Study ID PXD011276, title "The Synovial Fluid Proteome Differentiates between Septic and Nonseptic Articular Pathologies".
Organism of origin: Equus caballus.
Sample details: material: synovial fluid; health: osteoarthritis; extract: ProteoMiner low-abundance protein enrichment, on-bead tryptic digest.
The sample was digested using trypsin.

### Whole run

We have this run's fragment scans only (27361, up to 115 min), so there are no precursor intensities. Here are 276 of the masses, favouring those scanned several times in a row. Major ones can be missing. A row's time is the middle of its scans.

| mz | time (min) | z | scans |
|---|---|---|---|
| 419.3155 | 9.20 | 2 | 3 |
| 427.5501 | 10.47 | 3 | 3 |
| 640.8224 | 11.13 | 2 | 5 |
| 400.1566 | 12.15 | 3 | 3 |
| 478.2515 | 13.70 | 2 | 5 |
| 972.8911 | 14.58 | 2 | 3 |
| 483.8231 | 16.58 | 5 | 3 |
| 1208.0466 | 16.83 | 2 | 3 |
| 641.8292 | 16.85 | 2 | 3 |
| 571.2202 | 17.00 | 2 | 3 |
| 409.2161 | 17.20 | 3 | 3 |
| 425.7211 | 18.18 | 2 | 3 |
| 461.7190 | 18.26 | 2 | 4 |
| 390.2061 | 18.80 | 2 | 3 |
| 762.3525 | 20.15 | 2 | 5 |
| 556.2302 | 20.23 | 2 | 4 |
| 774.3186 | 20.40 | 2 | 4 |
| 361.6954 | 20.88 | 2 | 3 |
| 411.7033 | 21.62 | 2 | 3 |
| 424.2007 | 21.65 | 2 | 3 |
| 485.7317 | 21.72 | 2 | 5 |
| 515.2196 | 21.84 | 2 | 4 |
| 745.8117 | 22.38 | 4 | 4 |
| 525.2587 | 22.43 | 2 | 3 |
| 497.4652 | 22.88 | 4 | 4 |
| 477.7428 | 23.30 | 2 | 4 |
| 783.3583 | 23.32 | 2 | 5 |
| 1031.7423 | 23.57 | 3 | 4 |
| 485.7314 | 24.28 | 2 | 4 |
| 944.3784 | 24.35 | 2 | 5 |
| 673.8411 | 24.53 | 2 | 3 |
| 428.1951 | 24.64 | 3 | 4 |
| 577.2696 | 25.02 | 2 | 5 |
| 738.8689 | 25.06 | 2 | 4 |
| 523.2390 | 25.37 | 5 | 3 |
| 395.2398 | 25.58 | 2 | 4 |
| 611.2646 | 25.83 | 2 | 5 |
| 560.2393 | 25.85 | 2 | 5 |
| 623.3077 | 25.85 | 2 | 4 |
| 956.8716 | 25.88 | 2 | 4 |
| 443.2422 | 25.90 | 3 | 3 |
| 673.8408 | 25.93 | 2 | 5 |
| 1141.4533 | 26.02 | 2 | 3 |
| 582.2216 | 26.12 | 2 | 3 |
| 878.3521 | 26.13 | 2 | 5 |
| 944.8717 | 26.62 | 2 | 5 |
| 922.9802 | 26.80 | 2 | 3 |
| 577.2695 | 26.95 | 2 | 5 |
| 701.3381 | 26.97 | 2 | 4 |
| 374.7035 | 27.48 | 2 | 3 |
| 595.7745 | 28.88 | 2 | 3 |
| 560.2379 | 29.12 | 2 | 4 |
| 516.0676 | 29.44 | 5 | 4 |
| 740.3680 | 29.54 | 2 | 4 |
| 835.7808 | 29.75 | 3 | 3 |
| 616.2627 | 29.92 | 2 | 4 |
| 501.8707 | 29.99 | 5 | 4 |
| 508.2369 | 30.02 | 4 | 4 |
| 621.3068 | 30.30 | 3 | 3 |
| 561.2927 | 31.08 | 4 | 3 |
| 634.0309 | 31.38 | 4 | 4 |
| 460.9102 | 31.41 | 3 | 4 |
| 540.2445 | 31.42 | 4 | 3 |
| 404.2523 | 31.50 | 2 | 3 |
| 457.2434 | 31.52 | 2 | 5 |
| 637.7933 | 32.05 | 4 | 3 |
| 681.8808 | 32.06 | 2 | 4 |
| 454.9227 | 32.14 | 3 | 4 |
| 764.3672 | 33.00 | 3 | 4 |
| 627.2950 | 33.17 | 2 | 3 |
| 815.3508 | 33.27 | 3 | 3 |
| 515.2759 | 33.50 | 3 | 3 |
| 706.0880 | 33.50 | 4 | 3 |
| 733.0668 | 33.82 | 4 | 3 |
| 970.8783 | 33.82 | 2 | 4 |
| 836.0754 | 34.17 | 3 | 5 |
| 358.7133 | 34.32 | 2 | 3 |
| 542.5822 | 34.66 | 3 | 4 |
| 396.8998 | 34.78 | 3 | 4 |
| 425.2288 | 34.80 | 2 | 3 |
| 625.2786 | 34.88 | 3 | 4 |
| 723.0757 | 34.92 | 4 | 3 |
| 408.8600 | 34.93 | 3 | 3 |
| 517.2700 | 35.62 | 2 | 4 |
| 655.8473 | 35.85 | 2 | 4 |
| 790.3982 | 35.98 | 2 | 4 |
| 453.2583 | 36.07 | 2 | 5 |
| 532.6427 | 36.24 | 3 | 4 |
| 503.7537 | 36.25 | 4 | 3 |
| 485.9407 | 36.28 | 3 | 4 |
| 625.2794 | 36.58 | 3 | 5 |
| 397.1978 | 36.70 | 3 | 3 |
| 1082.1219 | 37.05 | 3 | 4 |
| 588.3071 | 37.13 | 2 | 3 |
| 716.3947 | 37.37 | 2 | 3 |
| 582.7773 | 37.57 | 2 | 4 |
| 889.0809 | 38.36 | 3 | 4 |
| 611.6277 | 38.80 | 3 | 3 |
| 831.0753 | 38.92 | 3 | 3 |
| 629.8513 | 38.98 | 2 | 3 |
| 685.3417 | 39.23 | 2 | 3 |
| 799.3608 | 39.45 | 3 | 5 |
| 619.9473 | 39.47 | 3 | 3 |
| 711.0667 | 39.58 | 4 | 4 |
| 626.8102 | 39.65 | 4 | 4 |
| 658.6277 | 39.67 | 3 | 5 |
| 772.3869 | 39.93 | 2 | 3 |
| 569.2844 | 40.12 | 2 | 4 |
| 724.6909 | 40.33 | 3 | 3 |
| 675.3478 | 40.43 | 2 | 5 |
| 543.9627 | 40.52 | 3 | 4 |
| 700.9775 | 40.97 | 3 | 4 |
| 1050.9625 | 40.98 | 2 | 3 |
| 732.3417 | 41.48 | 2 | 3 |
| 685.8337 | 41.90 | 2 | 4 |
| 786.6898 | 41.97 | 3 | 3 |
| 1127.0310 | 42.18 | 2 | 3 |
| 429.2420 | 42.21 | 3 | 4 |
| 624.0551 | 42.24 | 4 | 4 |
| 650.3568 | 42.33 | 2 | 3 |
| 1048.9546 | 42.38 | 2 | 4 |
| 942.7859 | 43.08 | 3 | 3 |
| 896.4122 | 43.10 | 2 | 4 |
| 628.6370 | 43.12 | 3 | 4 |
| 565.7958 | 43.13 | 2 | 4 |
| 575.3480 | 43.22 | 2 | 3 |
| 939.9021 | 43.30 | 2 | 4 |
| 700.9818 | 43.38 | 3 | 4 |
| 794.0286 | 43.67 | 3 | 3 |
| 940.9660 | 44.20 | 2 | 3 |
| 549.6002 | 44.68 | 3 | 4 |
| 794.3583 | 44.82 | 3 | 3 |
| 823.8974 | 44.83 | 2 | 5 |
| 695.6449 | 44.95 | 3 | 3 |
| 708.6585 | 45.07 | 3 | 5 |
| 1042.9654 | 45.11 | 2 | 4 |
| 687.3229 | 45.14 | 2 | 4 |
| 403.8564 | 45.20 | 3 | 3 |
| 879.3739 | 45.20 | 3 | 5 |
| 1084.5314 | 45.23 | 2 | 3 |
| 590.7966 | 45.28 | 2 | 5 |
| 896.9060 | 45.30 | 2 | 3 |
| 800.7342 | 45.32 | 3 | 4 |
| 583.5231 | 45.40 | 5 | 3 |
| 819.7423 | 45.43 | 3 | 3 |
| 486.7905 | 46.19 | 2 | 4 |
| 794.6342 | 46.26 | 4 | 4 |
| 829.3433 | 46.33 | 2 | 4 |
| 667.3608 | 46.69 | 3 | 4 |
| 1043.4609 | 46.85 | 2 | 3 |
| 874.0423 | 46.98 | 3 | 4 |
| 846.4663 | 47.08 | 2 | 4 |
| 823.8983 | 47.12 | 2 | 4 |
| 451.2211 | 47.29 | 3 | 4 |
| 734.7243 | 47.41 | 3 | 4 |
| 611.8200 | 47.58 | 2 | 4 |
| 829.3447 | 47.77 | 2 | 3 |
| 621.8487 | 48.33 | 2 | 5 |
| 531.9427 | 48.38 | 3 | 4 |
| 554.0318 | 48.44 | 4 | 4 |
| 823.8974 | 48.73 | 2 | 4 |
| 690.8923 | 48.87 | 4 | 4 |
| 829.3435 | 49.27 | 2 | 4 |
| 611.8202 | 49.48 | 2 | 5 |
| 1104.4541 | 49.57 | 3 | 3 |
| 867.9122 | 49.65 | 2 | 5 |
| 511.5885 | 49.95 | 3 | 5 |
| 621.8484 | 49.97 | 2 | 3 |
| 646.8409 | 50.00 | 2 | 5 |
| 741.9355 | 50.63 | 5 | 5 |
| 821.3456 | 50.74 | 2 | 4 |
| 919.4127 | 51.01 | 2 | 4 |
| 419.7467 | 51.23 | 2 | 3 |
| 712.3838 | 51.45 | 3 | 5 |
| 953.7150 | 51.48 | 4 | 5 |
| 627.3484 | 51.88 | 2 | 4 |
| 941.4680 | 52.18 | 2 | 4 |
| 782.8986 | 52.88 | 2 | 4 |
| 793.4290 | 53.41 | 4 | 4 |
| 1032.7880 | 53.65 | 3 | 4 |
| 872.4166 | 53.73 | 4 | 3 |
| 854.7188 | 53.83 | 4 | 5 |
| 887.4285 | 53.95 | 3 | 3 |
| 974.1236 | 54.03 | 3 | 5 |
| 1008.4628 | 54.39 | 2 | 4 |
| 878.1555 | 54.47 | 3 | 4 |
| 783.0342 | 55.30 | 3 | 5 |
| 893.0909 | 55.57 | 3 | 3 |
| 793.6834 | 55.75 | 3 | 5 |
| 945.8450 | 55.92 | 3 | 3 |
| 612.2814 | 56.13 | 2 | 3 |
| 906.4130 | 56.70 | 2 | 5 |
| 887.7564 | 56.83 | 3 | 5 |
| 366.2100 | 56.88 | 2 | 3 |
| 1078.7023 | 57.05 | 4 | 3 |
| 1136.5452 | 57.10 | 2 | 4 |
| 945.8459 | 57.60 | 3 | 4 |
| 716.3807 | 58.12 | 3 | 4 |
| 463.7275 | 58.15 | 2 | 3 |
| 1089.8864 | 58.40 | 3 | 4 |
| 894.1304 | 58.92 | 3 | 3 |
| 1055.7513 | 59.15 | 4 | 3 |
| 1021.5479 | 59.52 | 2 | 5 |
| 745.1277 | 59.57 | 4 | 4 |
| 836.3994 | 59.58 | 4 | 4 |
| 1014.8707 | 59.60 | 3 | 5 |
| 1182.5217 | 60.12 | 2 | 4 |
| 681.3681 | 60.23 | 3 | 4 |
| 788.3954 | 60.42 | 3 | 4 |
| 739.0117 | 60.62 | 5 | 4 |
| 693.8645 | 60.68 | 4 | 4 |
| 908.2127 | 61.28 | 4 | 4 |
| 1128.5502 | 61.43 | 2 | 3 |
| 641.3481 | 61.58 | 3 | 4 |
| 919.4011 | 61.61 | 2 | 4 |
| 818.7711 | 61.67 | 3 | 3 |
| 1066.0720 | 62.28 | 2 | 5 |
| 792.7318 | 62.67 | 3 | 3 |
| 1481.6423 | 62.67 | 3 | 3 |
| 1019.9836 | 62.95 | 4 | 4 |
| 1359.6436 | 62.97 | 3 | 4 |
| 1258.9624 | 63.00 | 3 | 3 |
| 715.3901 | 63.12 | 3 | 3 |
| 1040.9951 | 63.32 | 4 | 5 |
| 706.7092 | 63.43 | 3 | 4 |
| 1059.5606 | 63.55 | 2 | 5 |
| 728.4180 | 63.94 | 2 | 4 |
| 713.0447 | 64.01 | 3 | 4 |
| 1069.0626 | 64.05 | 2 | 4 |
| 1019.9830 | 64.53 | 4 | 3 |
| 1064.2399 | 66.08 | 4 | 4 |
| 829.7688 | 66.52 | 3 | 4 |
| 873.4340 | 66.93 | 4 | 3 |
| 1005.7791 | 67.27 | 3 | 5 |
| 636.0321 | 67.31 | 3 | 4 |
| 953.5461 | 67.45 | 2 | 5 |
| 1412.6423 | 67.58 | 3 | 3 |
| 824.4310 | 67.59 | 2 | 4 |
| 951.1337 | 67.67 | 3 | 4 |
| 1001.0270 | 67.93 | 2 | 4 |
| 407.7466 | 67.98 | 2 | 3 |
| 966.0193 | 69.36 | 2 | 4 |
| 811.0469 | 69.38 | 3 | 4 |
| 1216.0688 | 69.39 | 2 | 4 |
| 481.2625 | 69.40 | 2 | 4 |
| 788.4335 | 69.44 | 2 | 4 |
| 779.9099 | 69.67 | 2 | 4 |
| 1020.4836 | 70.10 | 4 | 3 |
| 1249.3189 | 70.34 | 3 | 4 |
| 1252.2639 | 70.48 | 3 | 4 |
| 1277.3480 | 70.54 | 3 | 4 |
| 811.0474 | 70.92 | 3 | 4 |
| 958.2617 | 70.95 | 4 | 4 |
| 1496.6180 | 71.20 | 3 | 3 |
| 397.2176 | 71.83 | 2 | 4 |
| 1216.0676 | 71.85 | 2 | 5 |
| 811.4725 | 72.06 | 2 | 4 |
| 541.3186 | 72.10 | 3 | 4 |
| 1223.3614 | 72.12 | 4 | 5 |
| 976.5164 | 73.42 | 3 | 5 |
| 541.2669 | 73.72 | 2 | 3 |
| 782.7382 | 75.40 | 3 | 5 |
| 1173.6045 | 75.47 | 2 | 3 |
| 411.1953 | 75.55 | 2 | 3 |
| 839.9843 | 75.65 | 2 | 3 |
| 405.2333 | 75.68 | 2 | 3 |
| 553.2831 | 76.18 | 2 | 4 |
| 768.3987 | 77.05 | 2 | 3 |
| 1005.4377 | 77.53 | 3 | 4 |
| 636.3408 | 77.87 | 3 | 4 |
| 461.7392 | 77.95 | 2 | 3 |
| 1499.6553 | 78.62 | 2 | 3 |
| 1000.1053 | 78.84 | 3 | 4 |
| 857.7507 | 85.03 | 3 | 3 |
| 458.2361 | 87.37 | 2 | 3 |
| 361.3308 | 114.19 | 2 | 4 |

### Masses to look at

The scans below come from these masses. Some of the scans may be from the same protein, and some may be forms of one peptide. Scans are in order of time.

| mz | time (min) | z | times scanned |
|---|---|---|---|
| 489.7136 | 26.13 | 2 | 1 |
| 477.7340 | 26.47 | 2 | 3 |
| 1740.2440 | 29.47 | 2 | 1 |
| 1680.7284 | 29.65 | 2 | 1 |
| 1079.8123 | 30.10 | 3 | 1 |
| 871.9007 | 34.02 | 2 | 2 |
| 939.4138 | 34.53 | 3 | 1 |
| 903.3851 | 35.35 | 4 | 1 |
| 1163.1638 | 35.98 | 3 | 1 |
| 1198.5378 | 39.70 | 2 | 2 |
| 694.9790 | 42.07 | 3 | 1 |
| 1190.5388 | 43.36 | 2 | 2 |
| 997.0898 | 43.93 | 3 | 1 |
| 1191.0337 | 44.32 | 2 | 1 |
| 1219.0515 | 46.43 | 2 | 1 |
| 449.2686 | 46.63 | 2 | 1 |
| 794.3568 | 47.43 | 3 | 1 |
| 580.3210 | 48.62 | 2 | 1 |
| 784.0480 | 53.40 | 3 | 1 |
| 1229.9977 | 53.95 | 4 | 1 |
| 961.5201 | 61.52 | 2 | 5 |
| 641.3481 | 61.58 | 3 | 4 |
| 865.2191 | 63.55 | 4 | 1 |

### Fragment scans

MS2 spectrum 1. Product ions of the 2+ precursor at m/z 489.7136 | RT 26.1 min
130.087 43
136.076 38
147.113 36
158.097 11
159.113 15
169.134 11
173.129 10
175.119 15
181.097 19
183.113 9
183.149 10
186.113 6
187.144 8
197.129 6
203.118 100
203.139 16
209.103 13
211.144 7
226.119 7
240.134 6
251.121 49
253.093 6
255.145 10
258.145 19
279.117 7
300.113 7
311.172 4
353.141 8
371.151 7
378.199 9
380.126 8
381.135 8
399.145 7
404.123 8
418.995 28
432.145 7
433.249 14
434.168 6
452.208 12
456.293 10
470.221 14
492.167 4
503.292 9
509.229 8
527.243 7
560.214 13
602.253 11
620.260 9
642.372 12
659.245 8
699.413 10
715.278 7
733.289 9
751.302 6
Fragment annotation:
147.11: y1
300.11: y2
371.15: y3
470.22: y4
279.12: b2
130.09: y1-NH3
353.14: y3-H2O
452.21: y4-H2O
251.12: a2
Top hit: FMETVAEK plus an aluminium ion in place of three protons (+23.958 Da), site not determined (90%)

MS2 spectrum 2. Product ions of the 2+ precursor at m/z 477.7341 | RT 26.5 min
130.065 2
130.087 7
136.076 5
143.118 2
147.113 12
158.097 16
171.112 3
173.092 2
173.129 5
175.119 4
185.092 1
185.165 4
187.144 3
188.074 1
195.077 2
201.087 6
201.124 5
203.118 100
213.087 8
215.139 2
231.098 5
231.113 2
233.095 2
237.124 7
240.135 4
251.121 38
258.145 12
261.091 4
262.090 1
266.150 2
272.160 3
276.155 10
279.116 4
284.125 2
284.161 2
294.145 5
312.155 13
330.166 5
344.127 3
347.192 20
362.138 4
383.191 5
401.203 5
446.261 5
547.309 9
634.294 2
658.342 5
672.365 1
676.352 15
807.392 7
Relative to scan 1, the neutral mass is about 23.96 Da lighter. The peaks in common include that scan's b2 and y1. Shifted by that mass: scan 1's y2 to 276.16, y3 to 347.19, y4 to 446.26.
Fragment annotation:
147.11: y1
276.16: y2
347.19: y3
446.26: y4
547.31: y5
676.35: y6
807.39: y7
279.12: b2
130.09: y1-NH3
258.15: y2-H2O
330.17: y3-NH3
658.34: y6-H2O
251.12: a2
272.16: int TVA
344.13: int MET-H2O
362.14: int MET
401.20: int ETVA
Top hit: FMETVAEK (99%)

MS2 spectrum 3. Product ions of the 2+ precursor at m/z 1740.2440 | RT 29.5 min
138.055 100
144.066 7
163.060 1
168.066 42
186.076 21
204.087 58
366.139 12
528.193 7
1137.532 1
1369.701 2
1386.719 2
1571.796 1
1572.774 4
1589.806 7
Fragment annotation: none made
Top hit: unassigned

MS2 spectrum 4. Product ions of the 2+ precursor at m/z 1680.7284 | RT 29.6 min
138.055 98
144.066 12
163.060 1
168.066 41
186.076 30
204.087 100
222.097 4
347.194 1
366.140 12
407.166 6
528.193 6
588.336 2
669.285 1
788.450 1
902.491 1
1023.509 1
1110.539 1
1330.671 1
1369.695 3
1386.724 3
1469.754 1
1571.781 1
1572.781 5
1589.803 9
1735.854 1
Fragment annotation:
347.19: y3
588.34: y5
788.45: y7
902.49: y8
669.29: b6-NH3
1023.51: b9-NH3
138.06: HexNAc fragment
144.07: HexNAc fragment
168.07: HexNAc-2H2O
186.08: HexNAc-H2O
204.09: HexNAc
366.14: HexHexNAc
528.19: Hex2HexNAc
1386.72: Y0
1589.80: Y1
1735.85: Y1+Fuc
Top hit: QELN[Glycan:HexNAc5Hex5Fuc1]NSLQLAEK selected as M+2 (90%)

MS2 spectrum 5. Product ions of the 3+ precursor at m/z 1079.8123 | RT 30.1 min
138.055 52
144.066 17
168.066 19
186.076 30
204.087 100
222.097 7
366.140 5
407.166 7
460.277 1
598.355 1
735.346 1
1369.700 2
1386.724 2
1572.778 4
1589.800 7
Fragment annotation: none made
Top hit: unknown

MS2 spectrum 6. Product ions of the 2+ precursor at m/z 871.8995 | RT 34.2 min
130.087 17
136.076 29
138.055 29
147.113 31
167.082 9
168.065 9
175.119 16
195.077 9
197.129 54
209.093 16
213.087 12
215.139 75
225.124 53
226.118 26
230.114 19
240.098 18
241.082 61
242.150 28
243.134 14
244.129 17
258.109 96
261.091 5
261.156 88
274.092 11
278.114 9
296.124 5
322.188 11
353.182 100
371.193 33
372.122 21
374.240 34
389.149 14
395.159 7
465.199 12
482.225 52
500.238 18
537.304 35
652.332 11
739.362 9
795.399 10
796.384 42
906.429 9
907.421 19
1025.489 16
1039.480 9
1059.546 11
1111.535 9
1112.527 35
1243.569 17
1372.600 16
Fragment annotation:
147.11: y1
261.16: y2
374.24: y3
537.30: y4
652.33: y5
739.36: y6
796.38: y7
1025.49: y9
1112.53: y10
1243.57: y11
1372.60: y12
243.13: b2
371.19: b3
500.24: b4
130.09: y1-NH3
244.13: y2-NH3
906.43: y8-H2O
907.42: y8-NH3
225.12: b2-H2O
353.18: b3-H2O
482.23: b4-H2O
215.14: a2
230.11: int TQ
240.10: int QE-H2O
242.15: int LQ
258.11: int QE
261.09: int EM
389.15: int QEM
136.08: Imm-Y
Top hit: ELQEMSTQGSN[Deamidated]YINK (99%)

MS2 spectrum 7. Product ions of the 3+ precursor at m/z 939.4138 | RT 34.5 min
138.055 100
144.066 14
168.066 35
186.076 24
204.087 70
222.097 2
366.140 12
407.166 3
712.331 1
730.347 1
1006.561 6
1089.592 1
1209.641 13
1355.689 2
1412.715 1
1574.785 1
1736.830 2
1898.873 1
Fragment annotation: none made
Top hit: none found

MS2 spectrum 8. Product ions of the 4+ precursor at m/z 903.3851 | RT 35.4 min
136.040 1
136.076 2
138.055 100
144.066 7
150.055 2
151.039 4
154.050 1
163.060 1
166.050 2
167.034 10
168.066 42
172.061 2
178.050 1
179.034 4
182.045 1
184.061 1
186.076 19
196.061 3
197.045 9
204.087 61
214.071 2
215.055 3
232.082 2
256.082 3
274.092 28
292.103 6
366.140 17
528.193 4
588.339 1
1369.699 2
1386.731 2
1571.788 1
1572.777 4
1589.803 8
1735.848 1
Fragment annotation: none made
Top hit: no peptide assigned

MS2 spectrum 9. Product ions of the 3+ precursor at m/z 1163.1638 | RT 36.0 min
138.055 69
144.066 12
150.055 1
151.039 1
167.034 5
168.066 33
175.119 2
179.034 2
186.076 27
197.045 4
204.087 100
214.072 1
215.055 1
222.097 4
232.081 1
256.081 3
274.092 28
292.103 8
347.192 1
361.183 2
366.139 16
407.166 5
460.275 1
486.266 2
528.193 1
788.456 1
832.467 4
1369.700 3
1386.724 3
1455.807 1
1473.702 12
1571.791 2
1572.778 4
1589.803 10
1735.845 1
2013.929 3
Fragment annotation:
347.19: y3
460.28: y4
788.46: y7
138.06: HexNAc fragment
144.07: HexNAc fragment
168.07: HexNAc-2H2O
186.08: HexNAc-H2O
204.09: HexNAc
274.09: NeuAc-H2O
292.10: NeuAc
366.14: HexHexNAc
528.19: Hex2HexNAc
1386.72: Y0
1589.80: Y1
1735.85: Y1+Fuc
Top hit: QELN[Glycan:HexNAc5Hex4Fuc1NeuAc1]NSLQLAEK (90%)

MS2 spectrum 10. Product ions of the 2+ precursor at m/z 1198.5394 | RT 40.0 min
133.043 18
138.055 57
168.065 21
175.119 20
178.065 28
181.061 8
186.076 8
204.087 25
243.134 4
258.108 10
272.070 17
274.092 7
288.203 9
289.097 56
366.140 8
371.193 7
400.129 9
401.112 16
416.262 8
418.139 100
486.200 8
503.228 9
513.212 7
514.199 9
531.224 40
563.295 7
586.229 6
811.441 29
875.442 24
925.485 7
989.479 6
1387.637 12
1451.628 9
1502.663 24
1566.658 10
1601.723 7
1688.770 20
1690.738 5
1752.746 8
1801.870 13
Fragment annotation:
175.12: y1
288.20: y2
416.26: y3
563.30: y4
875.44: y7
989.48: y8
1451.63: y12
1566.66: y13
1752.75: y15
289.10: b2
418.14: b3
531.22: b4
811.44: y7-CH4SO
925.49: y8-CH4SO
1387.64: y12-CH4SO
1502.66: y13-CH4SO
1601.72: y14-CH4SO
1688.77: y15-CH4SO
272.07: b2-NH3
400.13: b3-H2O
401.11: b3-NH3
513.21: b4-H2O
514.20: b4-NH3
133.04: a1
503.23: a4
243.13: int EI
258.11: int QE
371.19: int QEI
Top hit: C[Carbamidomethyl]QEILSVDC[Carbamidomethyl]STNNPSQM[Oxidation]QLR (99%)

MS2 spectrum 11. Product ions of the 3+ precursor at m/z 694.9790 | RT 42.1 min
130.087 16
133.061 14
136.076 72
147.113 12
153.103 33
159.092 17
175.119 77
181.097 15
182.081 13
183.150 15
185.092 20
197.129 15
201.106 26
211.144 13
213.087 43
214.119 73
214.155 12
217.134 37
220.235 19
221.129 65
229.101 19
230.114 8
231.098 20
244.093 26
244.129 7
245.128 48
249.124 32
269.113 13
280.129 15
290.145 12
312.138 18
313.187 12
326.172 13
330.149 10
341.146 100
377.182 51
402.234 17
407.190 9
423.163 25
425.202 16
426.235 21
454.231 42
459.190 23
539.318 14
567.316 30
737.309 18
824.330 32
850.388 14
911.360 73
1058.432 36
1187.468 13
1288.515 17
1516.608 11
Fragment annotation:
175.12: y1
290.15: y2
824.33: y7
911.36: y8
1058.43: y9
1187.47: y10
1288.52: y11
1516.61: y13
211.14: b2
326.17: b3
454.23: b4
567.32: b5
183.15: a2
426.24: a4
539.32: a5
312.14: int PMT-H2O
330.15: int PMT
341.15: int PDQ
459.19: int PMTE
Top hit: LPDQLPMTEFSEGD[Dehydrated]NHDR (45%); LPDQLPMTEFSE[Dehydrated]GDNHDR (30%); LPDQLPMTEFS[Dehydrated]EGDNHDR (5%)
The fragments leave the site open.

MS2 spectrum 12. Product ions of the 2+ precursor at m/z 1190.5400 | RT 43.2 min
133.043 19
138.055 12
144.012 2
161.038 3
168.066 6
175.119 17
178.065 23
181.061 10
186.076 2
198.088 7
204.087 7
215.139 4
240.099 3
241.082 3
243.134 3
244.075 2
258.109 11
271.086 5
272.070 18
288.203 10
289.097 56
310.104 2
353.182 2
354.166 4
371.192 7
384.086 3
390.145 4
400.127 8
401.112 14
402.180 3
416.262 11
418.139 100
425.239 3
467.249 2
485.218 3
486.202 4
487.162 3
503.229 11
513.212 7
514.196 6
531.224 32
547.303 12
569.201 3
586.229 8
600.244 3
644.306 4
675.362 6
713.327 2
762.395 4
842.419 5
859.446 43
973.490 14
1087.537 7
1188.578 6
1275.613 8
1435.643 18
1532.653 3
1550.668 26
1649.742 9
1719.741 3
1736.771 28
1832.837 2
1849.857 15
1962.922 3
Against scan 10, this peptide measures about 16.00 Da lighter. Shared peaks include that scan's b2, b3, b4, y1, y2 and y3. Moved by the same mass: scan 10's y4 to 547.30, y7 to 859.45, y8 to 973.49, y12 to 1435.64, y13 to 1550.67.
Fragment annotation:
175.12: y1
288.20: y2
416.26: y3
547.30: y4
675.36: y5
762.40: y6
859.45: y7
973.49: y8
1087.54: y9
1188.58: y10
1275.61: y11
1435.64: y12
1550.67: y13
1649.74: y14
1736.77: y15
1849.86: y16
1962.92: y17
289.10: b2
418.14: b3
531.22: b4
644.31: b5
842.42: y7-NH3
1532.65: y13-H2O
1719.74: y15-NH3
1832.84: y16-NH3
271.09: b2-H2O
272.07: b2-NH3
400.13: b3-H2O
401.11: b3-NH3
513.21: b4-H2O
514.20: b4-NH3
713.33: b6-H2O
133.04: a1
390.15: a3
503.23: a4
215.14: int EI-CO
240.10: int QE-H2O
243.13: int EI
258.11: int QE
353.18: int QEI-H2O
371.19: int QEI
Top hit: C[Carbamidomethyl]QEILSVDC[Carbamidomethyl]STNNPSQMQLR (99%)

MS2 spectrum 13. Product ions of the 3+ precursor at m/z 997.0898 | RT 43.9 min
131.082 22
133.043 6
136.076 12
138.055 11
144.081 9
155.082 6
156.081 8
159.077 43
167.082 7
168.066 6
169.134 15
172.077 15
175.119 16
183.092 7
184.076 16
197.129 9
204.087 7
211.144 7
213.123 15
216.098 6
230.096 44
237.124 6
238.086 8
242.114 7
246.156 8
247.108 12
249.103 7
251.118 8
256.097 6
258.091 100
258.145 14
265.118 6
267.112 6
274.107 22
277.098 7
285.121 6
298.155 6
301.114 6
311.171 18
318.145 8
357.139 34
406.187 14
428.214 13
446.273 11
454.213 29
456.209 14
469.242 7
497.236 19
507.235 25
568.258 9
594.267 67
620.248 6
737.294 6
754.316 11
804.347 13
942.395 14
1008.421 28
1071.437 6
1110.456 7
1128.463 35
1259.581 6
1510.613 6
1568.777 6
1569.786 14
Fragment annotation: none made
Top hit: none found

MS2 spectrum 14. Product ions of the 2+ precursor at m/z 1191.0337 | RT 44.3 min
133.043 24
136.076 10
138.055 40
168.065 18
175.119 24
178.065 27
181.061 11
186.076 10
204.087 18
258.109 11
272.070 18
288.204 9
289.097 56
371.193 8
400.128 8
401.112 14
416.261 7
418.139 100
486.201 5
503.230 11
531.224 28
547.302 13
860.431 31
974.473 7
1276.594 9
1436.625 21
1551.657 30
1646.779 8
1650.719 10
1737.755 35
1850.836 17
Compared with scan 12, this peptide measures about 0.99 Da heavier. Recurring here: that scan's b2, b3, b4, y1, y2, y3 and y4. Moved by the same mass: that scan's y7 to 860.43, y8 to 974.47, y11 to 1276.59, y12 to 1436.63, y13 to 1551.66.
Fragment annotation:
175.12: y1
288.20: y2
416.26: y3
547.30: y4
860.43: y7
974.47: y8
1276.59: y11
1436.63: y12
1551.66: y13
1650.72: y14
1737.76: y15
1850.84: y16
289.10: b2
418.14: b3
531.22: b4
272.07: b2-NH3
400.13: b3-H2O
401.11: b3-NH3
133.04: a1
503.23: a4
258.11: int QE
371.19: int QEI
Top hit: C[Carbamidomethyl]QEILSVDC[Carbamidomethyl]STNNPSQ[Deamidated]MQLR (95%)

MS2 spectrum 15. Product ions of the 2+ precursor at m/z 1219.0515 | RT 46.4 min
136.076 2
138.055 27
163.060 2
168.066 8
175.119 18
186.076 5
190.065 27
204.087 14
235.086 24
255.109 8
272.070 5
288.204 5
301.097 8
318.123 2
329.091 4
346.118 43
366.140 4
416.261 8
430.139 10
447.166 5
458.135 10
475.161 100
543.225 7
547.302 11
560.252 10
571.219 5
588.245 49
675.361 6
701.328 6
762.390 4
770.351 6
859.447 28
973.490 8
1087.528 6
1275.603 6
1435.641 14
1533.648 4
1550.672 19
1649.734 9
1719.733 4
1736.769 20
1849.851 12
Compared with scan 12, this peptide measures about 57.02 Da heavier. Recurring here: that scan's y8, y9, y11, y12, y13, y14, y15 and y16. Shifted by that mass: that scan's b2 to 346.12, b3 to 475.16, b4 to 588.25, b5 to 701.33.
Fragment annotation:
175.12: y1
288.20: y2
416.26: y3
547.30: y4
675.36: y5
762.39: y6
859.45: y7
973.49: y8
1087.53: y9
1275.60: y11
1435.64: y12
1550.67: y13
1649.73: y14
1736.77: y15
1849.85: y16
346.12: b2
475.16: b3
588.25: b4
701.33: b5
1533.65: y13-NH3
1719.73: y15-NH3
329.09: b2-NH3
458.14: b3-NH3
571.22: b4-NH3
770.35: b6-H2O
190.07: a1
318.12: a2
447.17: a3
560.25: a4
Top hit: [Carbamidomethyl]-C[Carbamidomethyl]QEILSVDC[Carbamidomethyl]STNNPSQMQLR (70%)

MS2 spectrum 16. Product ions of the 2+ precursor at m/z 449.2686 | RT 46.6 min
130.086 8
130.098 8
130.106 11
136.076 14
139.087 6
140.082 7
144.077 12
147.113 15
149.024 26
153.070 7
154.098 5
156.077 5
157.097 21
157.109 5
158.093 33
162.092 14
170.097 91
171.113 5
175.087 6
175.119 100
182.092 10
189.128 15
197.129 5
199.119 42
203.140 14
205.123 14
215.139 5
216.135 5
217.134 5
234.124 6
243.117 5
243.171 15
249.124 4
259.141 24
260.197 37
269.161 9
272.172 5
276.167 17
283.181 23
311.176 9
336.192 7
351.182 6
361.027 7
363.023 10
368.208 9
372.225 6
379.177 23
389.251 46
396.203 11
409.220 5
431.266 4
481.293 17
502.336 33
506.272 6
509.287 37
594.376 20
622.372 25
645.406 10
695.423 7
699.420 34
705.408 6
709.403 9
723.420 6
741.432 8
Fragment annotation:
175.12: y1
276.17: y2
389.25: y3
741.43: y6
157.10: b2
509.29: b5
622.37: b6
723.42: b7
157.11: y1-H2O
158.09: y1-NH3
259.14: y2-NH3
372.23: y3-NH3
139.09: b2-H2O
705.41: b7-H2O
594.38: a6
695.42: a7
Top hit: GVKHSLTR (25%); RVTHKTR (25%); RGPLGLER (20%)
Another sequence also explains some of the peaks.

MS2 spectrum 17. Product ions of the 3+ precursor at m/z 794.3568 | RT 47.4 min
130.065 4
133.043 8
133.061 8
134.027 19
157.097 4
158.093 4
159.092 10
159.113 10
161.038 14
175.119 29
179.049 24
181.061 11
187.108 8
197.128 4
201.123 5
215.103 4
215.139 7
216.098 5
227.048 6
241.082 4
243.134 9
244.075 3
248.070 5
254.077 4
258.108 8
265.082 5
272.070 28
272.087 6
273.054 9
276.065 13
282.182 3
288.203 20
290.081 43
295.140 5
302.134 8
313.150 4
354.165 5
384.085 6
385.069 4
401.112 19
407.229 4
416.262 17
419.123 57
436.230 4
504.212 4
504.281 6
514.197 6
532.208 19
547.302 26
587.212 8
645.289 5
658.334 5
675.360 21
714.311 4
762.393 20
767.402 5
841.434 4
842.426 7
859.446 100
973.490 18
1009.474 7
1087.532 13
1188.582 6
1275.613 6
The same neutral mass as scan 14, in a different charge state, but 3 min later. A modification may sit on another residue here, which would move the fragments between the two sites. Shared peaks include that scan's y1, y2, y3 and y4.
Fragment annotation:
175.12: y1
288.20: y2
416.26: y3
547.30: y4
675.36: y5
762.39: y6
859.45: y7
973.49: y8
1087.53: y9
1188.58: y10
1275.61: y11
290.08: b2
419.12: b3
532.21: b4
645.29: b5
158.09: y1-NH3
658.33: y5-NH3
841.43: y7-H2O
842.43: y7-NH3
272.07: b2-H2O
273.05: b2-NH3
401.11: b3-H2O
514.20: b4-H2O
714.31: b6-H2O
133.04: a1
504.21: a4
159.11: int SV-CO
187.11: int SV
201.12: int LS
215.10: int VD
215.14: int EI-CO
216.10: int TN
243.13: int EI
248.07: int C[Carbamidomethyl]S
276.07: int DC[Carbamidomethyl]
295.14: int PSQ-H2O
302.13: int SVD
313.15: int PSQ
Top hit: C[Carbamidomethyl]Q[Deamidated]EILSVDC[Carbamidomethyl]STNNPSQMQLR (99%)

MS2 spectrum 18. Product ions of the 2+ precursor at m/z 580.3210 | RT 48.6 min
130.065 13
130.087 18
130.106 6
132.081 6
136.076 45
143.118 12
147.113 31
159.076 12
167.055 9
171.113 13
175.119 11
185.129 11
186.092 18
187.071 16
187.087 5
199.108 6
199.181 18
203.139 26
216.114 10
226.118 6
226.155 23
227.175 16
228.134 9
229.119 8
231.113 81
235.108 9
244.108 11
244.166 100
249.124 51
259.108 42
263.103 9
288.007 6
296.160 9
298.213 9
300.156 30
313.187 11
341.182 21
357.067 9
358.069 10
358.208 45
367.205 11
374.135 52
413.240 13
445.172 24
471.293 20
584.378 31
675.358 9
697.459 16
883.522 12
Fragment annotation:
147.11: y1
244.17: y2
358.21: y3
471.29: y4
584.38: y5
697.46: y6
883.52: y8
130.09: y1-NH3
226.16: y2-H2O
341.18: y3-NH3
259.11: b2-H2O
374.14: b3-H2O
445.17: b4-H2O
249.12: a2
159.08: int DA-CO
185.13: int AL
187.07: int DA
199.18: int LL-CO
227.18: int LL
228.13: int IN
235.11: int FD-CO
263.10: int FD
298.21: int ALL
300.16: int DAL
413.24: int DALL
Top hit: EFDALLINPK (99%)

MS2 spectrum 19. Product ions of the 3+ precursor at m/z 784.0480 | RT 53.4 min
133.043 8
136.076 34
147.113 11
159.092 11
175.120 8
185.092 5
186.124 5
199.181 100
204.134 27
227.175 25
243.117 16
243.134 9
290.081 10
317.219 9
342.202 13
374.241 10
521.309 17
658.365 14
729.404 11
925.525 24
Fragment annotation:
147.11: y1
204.13: y2
317.22: y3
374.24: y4
521.31: y5
658.37: y6
729.40: y7
925.53: y9
227.18: b2
342.20: b3
186.12: y2-H2O
199.18: a2
290.08: int C[Carbamidomethyl]E
133.04: Imm-C(cam)
136.08: Imm-Y
Top hit: IIDGGSGYLC[Carbamidomethyl]EMEPVAHFGLGK (90%)

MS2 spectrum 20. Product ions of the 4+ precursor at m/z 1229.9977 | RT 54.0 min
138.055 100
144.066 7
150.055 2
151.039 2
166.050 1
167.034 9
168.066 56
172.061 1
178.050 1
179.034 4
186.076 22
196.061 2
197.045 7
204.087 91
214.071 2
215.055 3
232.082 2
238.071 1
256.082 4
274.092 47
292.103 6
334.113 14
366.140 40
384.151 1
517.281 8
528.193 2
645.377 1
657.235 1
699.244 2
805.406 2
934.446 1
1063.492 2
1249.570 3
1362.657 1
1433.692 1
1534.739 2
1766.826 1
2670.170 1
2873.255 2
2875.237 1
Fragment annotation:
517.28: y4
645.38: y5
805.41: y6
934.45: y7
1063.49: y8
1249.57: y9
1362.66: y10
1433.69: y11
1534.74: y12
1766.83: y14
384.15: b4-H2O
138.06: HexNAc fragment
144.07: HexNAc fragment
168.07: HexNAc-2H2O
186.08: HexNAc-H2O
204.09: HexNAc
274.09: NeuAc-H2O
292.10: NeuAc
366.14: HexHexNAc
528.19: Hex2HexNAc
657.24: HexHexNAcNeuAc
2670.17: Y0
2873.26: Y1
Top hit: ESQGVC[Carbamidomethyl]N[Glycan:HexNAc5Hex4NeuAc2]ETMTALWEEC[Carbamidomethyl]KPC[Carbamidomethyl]LK selected as M+1 (90%)

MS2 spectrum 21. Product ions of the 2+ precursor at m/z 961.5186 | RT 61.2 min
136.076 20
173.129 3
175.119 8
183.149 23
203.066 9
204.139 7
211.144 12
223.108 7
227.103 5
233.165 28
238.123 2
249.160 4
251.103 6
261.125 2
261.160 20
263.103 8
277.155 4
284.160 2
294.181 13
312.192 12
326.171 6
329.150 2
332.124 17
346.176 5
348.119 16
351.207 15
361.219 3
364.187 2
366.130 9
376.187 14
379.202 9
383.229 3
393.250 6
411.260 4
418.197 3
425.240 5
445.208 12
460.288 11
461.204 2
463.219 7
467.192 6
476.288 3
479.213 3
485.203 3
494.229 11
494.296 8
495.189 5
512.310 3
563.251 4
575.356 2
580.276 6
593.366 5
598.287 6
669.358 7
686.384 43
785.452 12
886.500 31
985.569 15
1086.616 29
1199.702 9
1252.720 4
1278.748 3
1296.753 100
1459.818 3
Fragment annotation:
175.12: y1
361.22: y3
460.29: y4
686.38: y6
785.45: y7
886.50: y8
985.57: y9
1086.62: y10
1199.70: y11
1296.75: y12
1459.82: y13
261.16: b2
376.19: b3
463.22: b4
669.36: y6-NH3
1278.75: y12-H2O
445.21: b4-H2O
233.17: a2
183.15: int PI-CO
203.07: int DS
211.14: int PI
223.11: int SY-CO
227.10: int PE
251.10: int SY
261.13: int YP
263.10: int FD
294.18: int PIT-H2O
312.19: int PIT
326.17: int VPE
348.12: int DSY-H2O
366.13: int DSY
411.26: int PITV
425.24: int VPEV
512.31: int PITVT
136.08: Imm-Y
Top hit: LFDSYPITVTVPEVVSR (99%)

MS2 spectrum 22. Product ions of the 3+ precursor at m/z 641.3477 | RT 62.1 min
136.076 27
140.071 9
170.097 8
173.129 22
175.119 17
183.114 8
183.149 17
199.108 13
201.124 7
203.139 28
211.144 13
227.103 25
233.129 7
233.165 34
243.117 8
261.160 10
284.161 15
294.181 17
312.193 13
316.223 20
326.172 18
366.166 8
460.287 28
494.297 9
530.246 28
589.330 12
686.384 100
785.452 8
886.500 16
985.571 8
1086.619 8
Same neutral mass as scan 21, at another charge. Recurring here: scan 21's b2, y1, y4, y6, y7, y8, y9 and y10.
Fragment annotation:
175.12: y1
460.29: y4
589.33: y5
686.38: y6
785.45: y7
886.50: y8
985.57: y9
1086.62: y10
261.16: b2
233.17: a2
173.13: int TV-CO
183.11: int TV-H2O
183.15: int PI-CO
199.11: int PE-CO
201.12: int TV
211.14: int PI
227.10: int PE
294.18: int PIT-H2O
312.19: int PIT
326.17: int VPE
136.08: Imm-Y
Top hit: LFDSYPITVTVPEVVSR (99%)

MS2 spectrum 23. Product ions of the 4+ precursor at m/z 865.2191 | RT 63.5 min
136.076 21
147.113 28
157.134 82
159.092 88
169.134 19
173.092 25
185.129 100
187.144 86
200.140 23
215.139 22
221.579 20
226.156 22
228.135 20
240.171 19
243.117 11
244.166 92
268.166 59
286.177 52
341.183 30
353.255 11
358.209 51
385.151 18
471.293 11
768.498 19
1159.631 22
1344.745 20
Relative to scan 18, this peptide measures about 2298.22 Da heavier. Shared peaks include scan 18's y1, y2, y3 and y4.
Fragment annotation:
147.11: y1
244.17: y2
358.21: y3
471.29: y4
768.50: y7
1159.63: y10
1344.75: y12
185.13: b2
286.18: b3
226.16: y2-H2O
341.18: y3-NH3
268.17: b3-H2O
157.13: a2
173.09: int AT
187.14: int TL-CO
200.14: int IN-CO
215.14: int TL
228.14: int IN
Top hit: LATLGGSQALGLDKEIGNFEVGKEFDALLINPK (90%)

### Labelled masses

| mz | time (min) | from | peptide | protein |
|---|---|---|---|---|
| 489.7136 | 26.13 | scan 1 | FMETVAEK, carrying an aluminium ion in place of three protons (+23.958 Da) at an undetermined site | CLU |
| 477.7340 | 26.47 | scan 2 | FMETVAEK | CLU |
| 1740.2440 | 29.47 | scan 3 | unknown | - |
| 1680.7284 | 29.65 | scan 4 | QELN[Glycan:HexNAc5Hex5Fuc1]NSLQLAEK selected as M+2 | CLU |
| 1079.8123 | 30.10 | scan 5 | unknown | - |
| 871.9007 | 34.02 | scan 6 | ELQEMSTQGSN[Deamidated]YINK | CLU |
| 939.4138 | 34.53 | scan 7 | unknown | - |
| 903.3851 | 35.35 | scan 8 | unknown | - |
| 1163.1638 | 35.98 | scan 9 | QELN[Glycan:HexNAc5Hex4Fuc1NeuAc1]NSLQLAEK | CLU |
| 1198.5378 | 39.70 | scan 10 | C[Carbamidomethyl]QEILSVDC[Carbamidomethyl]STNNPSQM[Oxidation]QLR | CLU |
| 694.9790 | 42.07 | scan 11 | LPDQLPMTEFSEGD[Dehydrated]NHDR (site uncertain) | CLU |
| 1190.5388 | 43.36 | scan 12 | C[Carbamidomethyl]QEILSVDC[Carbamidomethyl]STNNPSQMQLR | CLU |
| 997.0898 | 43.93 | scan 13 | unknown | - |
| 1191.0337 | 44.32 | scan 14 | C[Carbamidomethyl]QEILSVDC[Carbamidomethyl]STNNPSQ[Deamidated]MQLR | CLU |
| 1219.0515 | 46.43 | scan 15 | [Carbamidomethyl]-C[Carbamidomethyl]QEILSVDC[Carbamidomethyl]STNNPSQMQLR (uncertain) | CLU, if the peptide is right |
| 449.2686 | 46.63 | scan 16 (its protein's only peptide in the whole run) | GVKHSLTR (only a guess) | SASH1, if the peptide is right (rests on one peptide) |
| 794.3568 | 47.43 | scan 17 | C[Carbamidomethyl]Q[Deamidated]EILSVDC[Carbamidomethyl]STNNPSQMQLR | CLU |
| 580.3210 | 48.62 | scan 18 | EFDALLINPK | GDA |
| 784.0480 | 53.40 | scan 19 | IIDGGSGYLC[Carbamidomethyl]EMEPVAHFGLGK | CRTAC1 |
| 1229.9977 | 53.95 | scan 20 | ESQGVC[Carbamidomethyl]N[Glycan:HexNAc5Hex4NeuAc2]ETMTALWEEC[Carbamidomethyl]KPC[Carbamidomethyl]LK selected as M+1 | CLU |
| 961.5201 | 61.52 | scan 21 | LFDSYPITVTVPEVVSR | CLU |
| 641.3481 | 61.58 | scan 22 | LFDSYPITVTVPEVVSR | CLU |
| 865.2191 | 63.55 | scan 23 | LATLGGSQALGLDKEIGNFEVGKEFDALLINPK | GDA |

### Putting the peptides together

- Scans 1, 2, 4, 6, 9, 10, 11, 12, 14, 17, 20, 21 and 22: 7 peptides of Clusterin (CLU, Q29482). These scans cover residues 29-43, 96-117, 265-282, 305-336, 409-425 and 430-437 of its 449 residues. Scan 15 may belong here too.
- Scans 18 and 23: 2 peptides of Guanine deaminase (GDA, A0A9L0RZV4). These scans cover residues 382-414 of its 465 residues.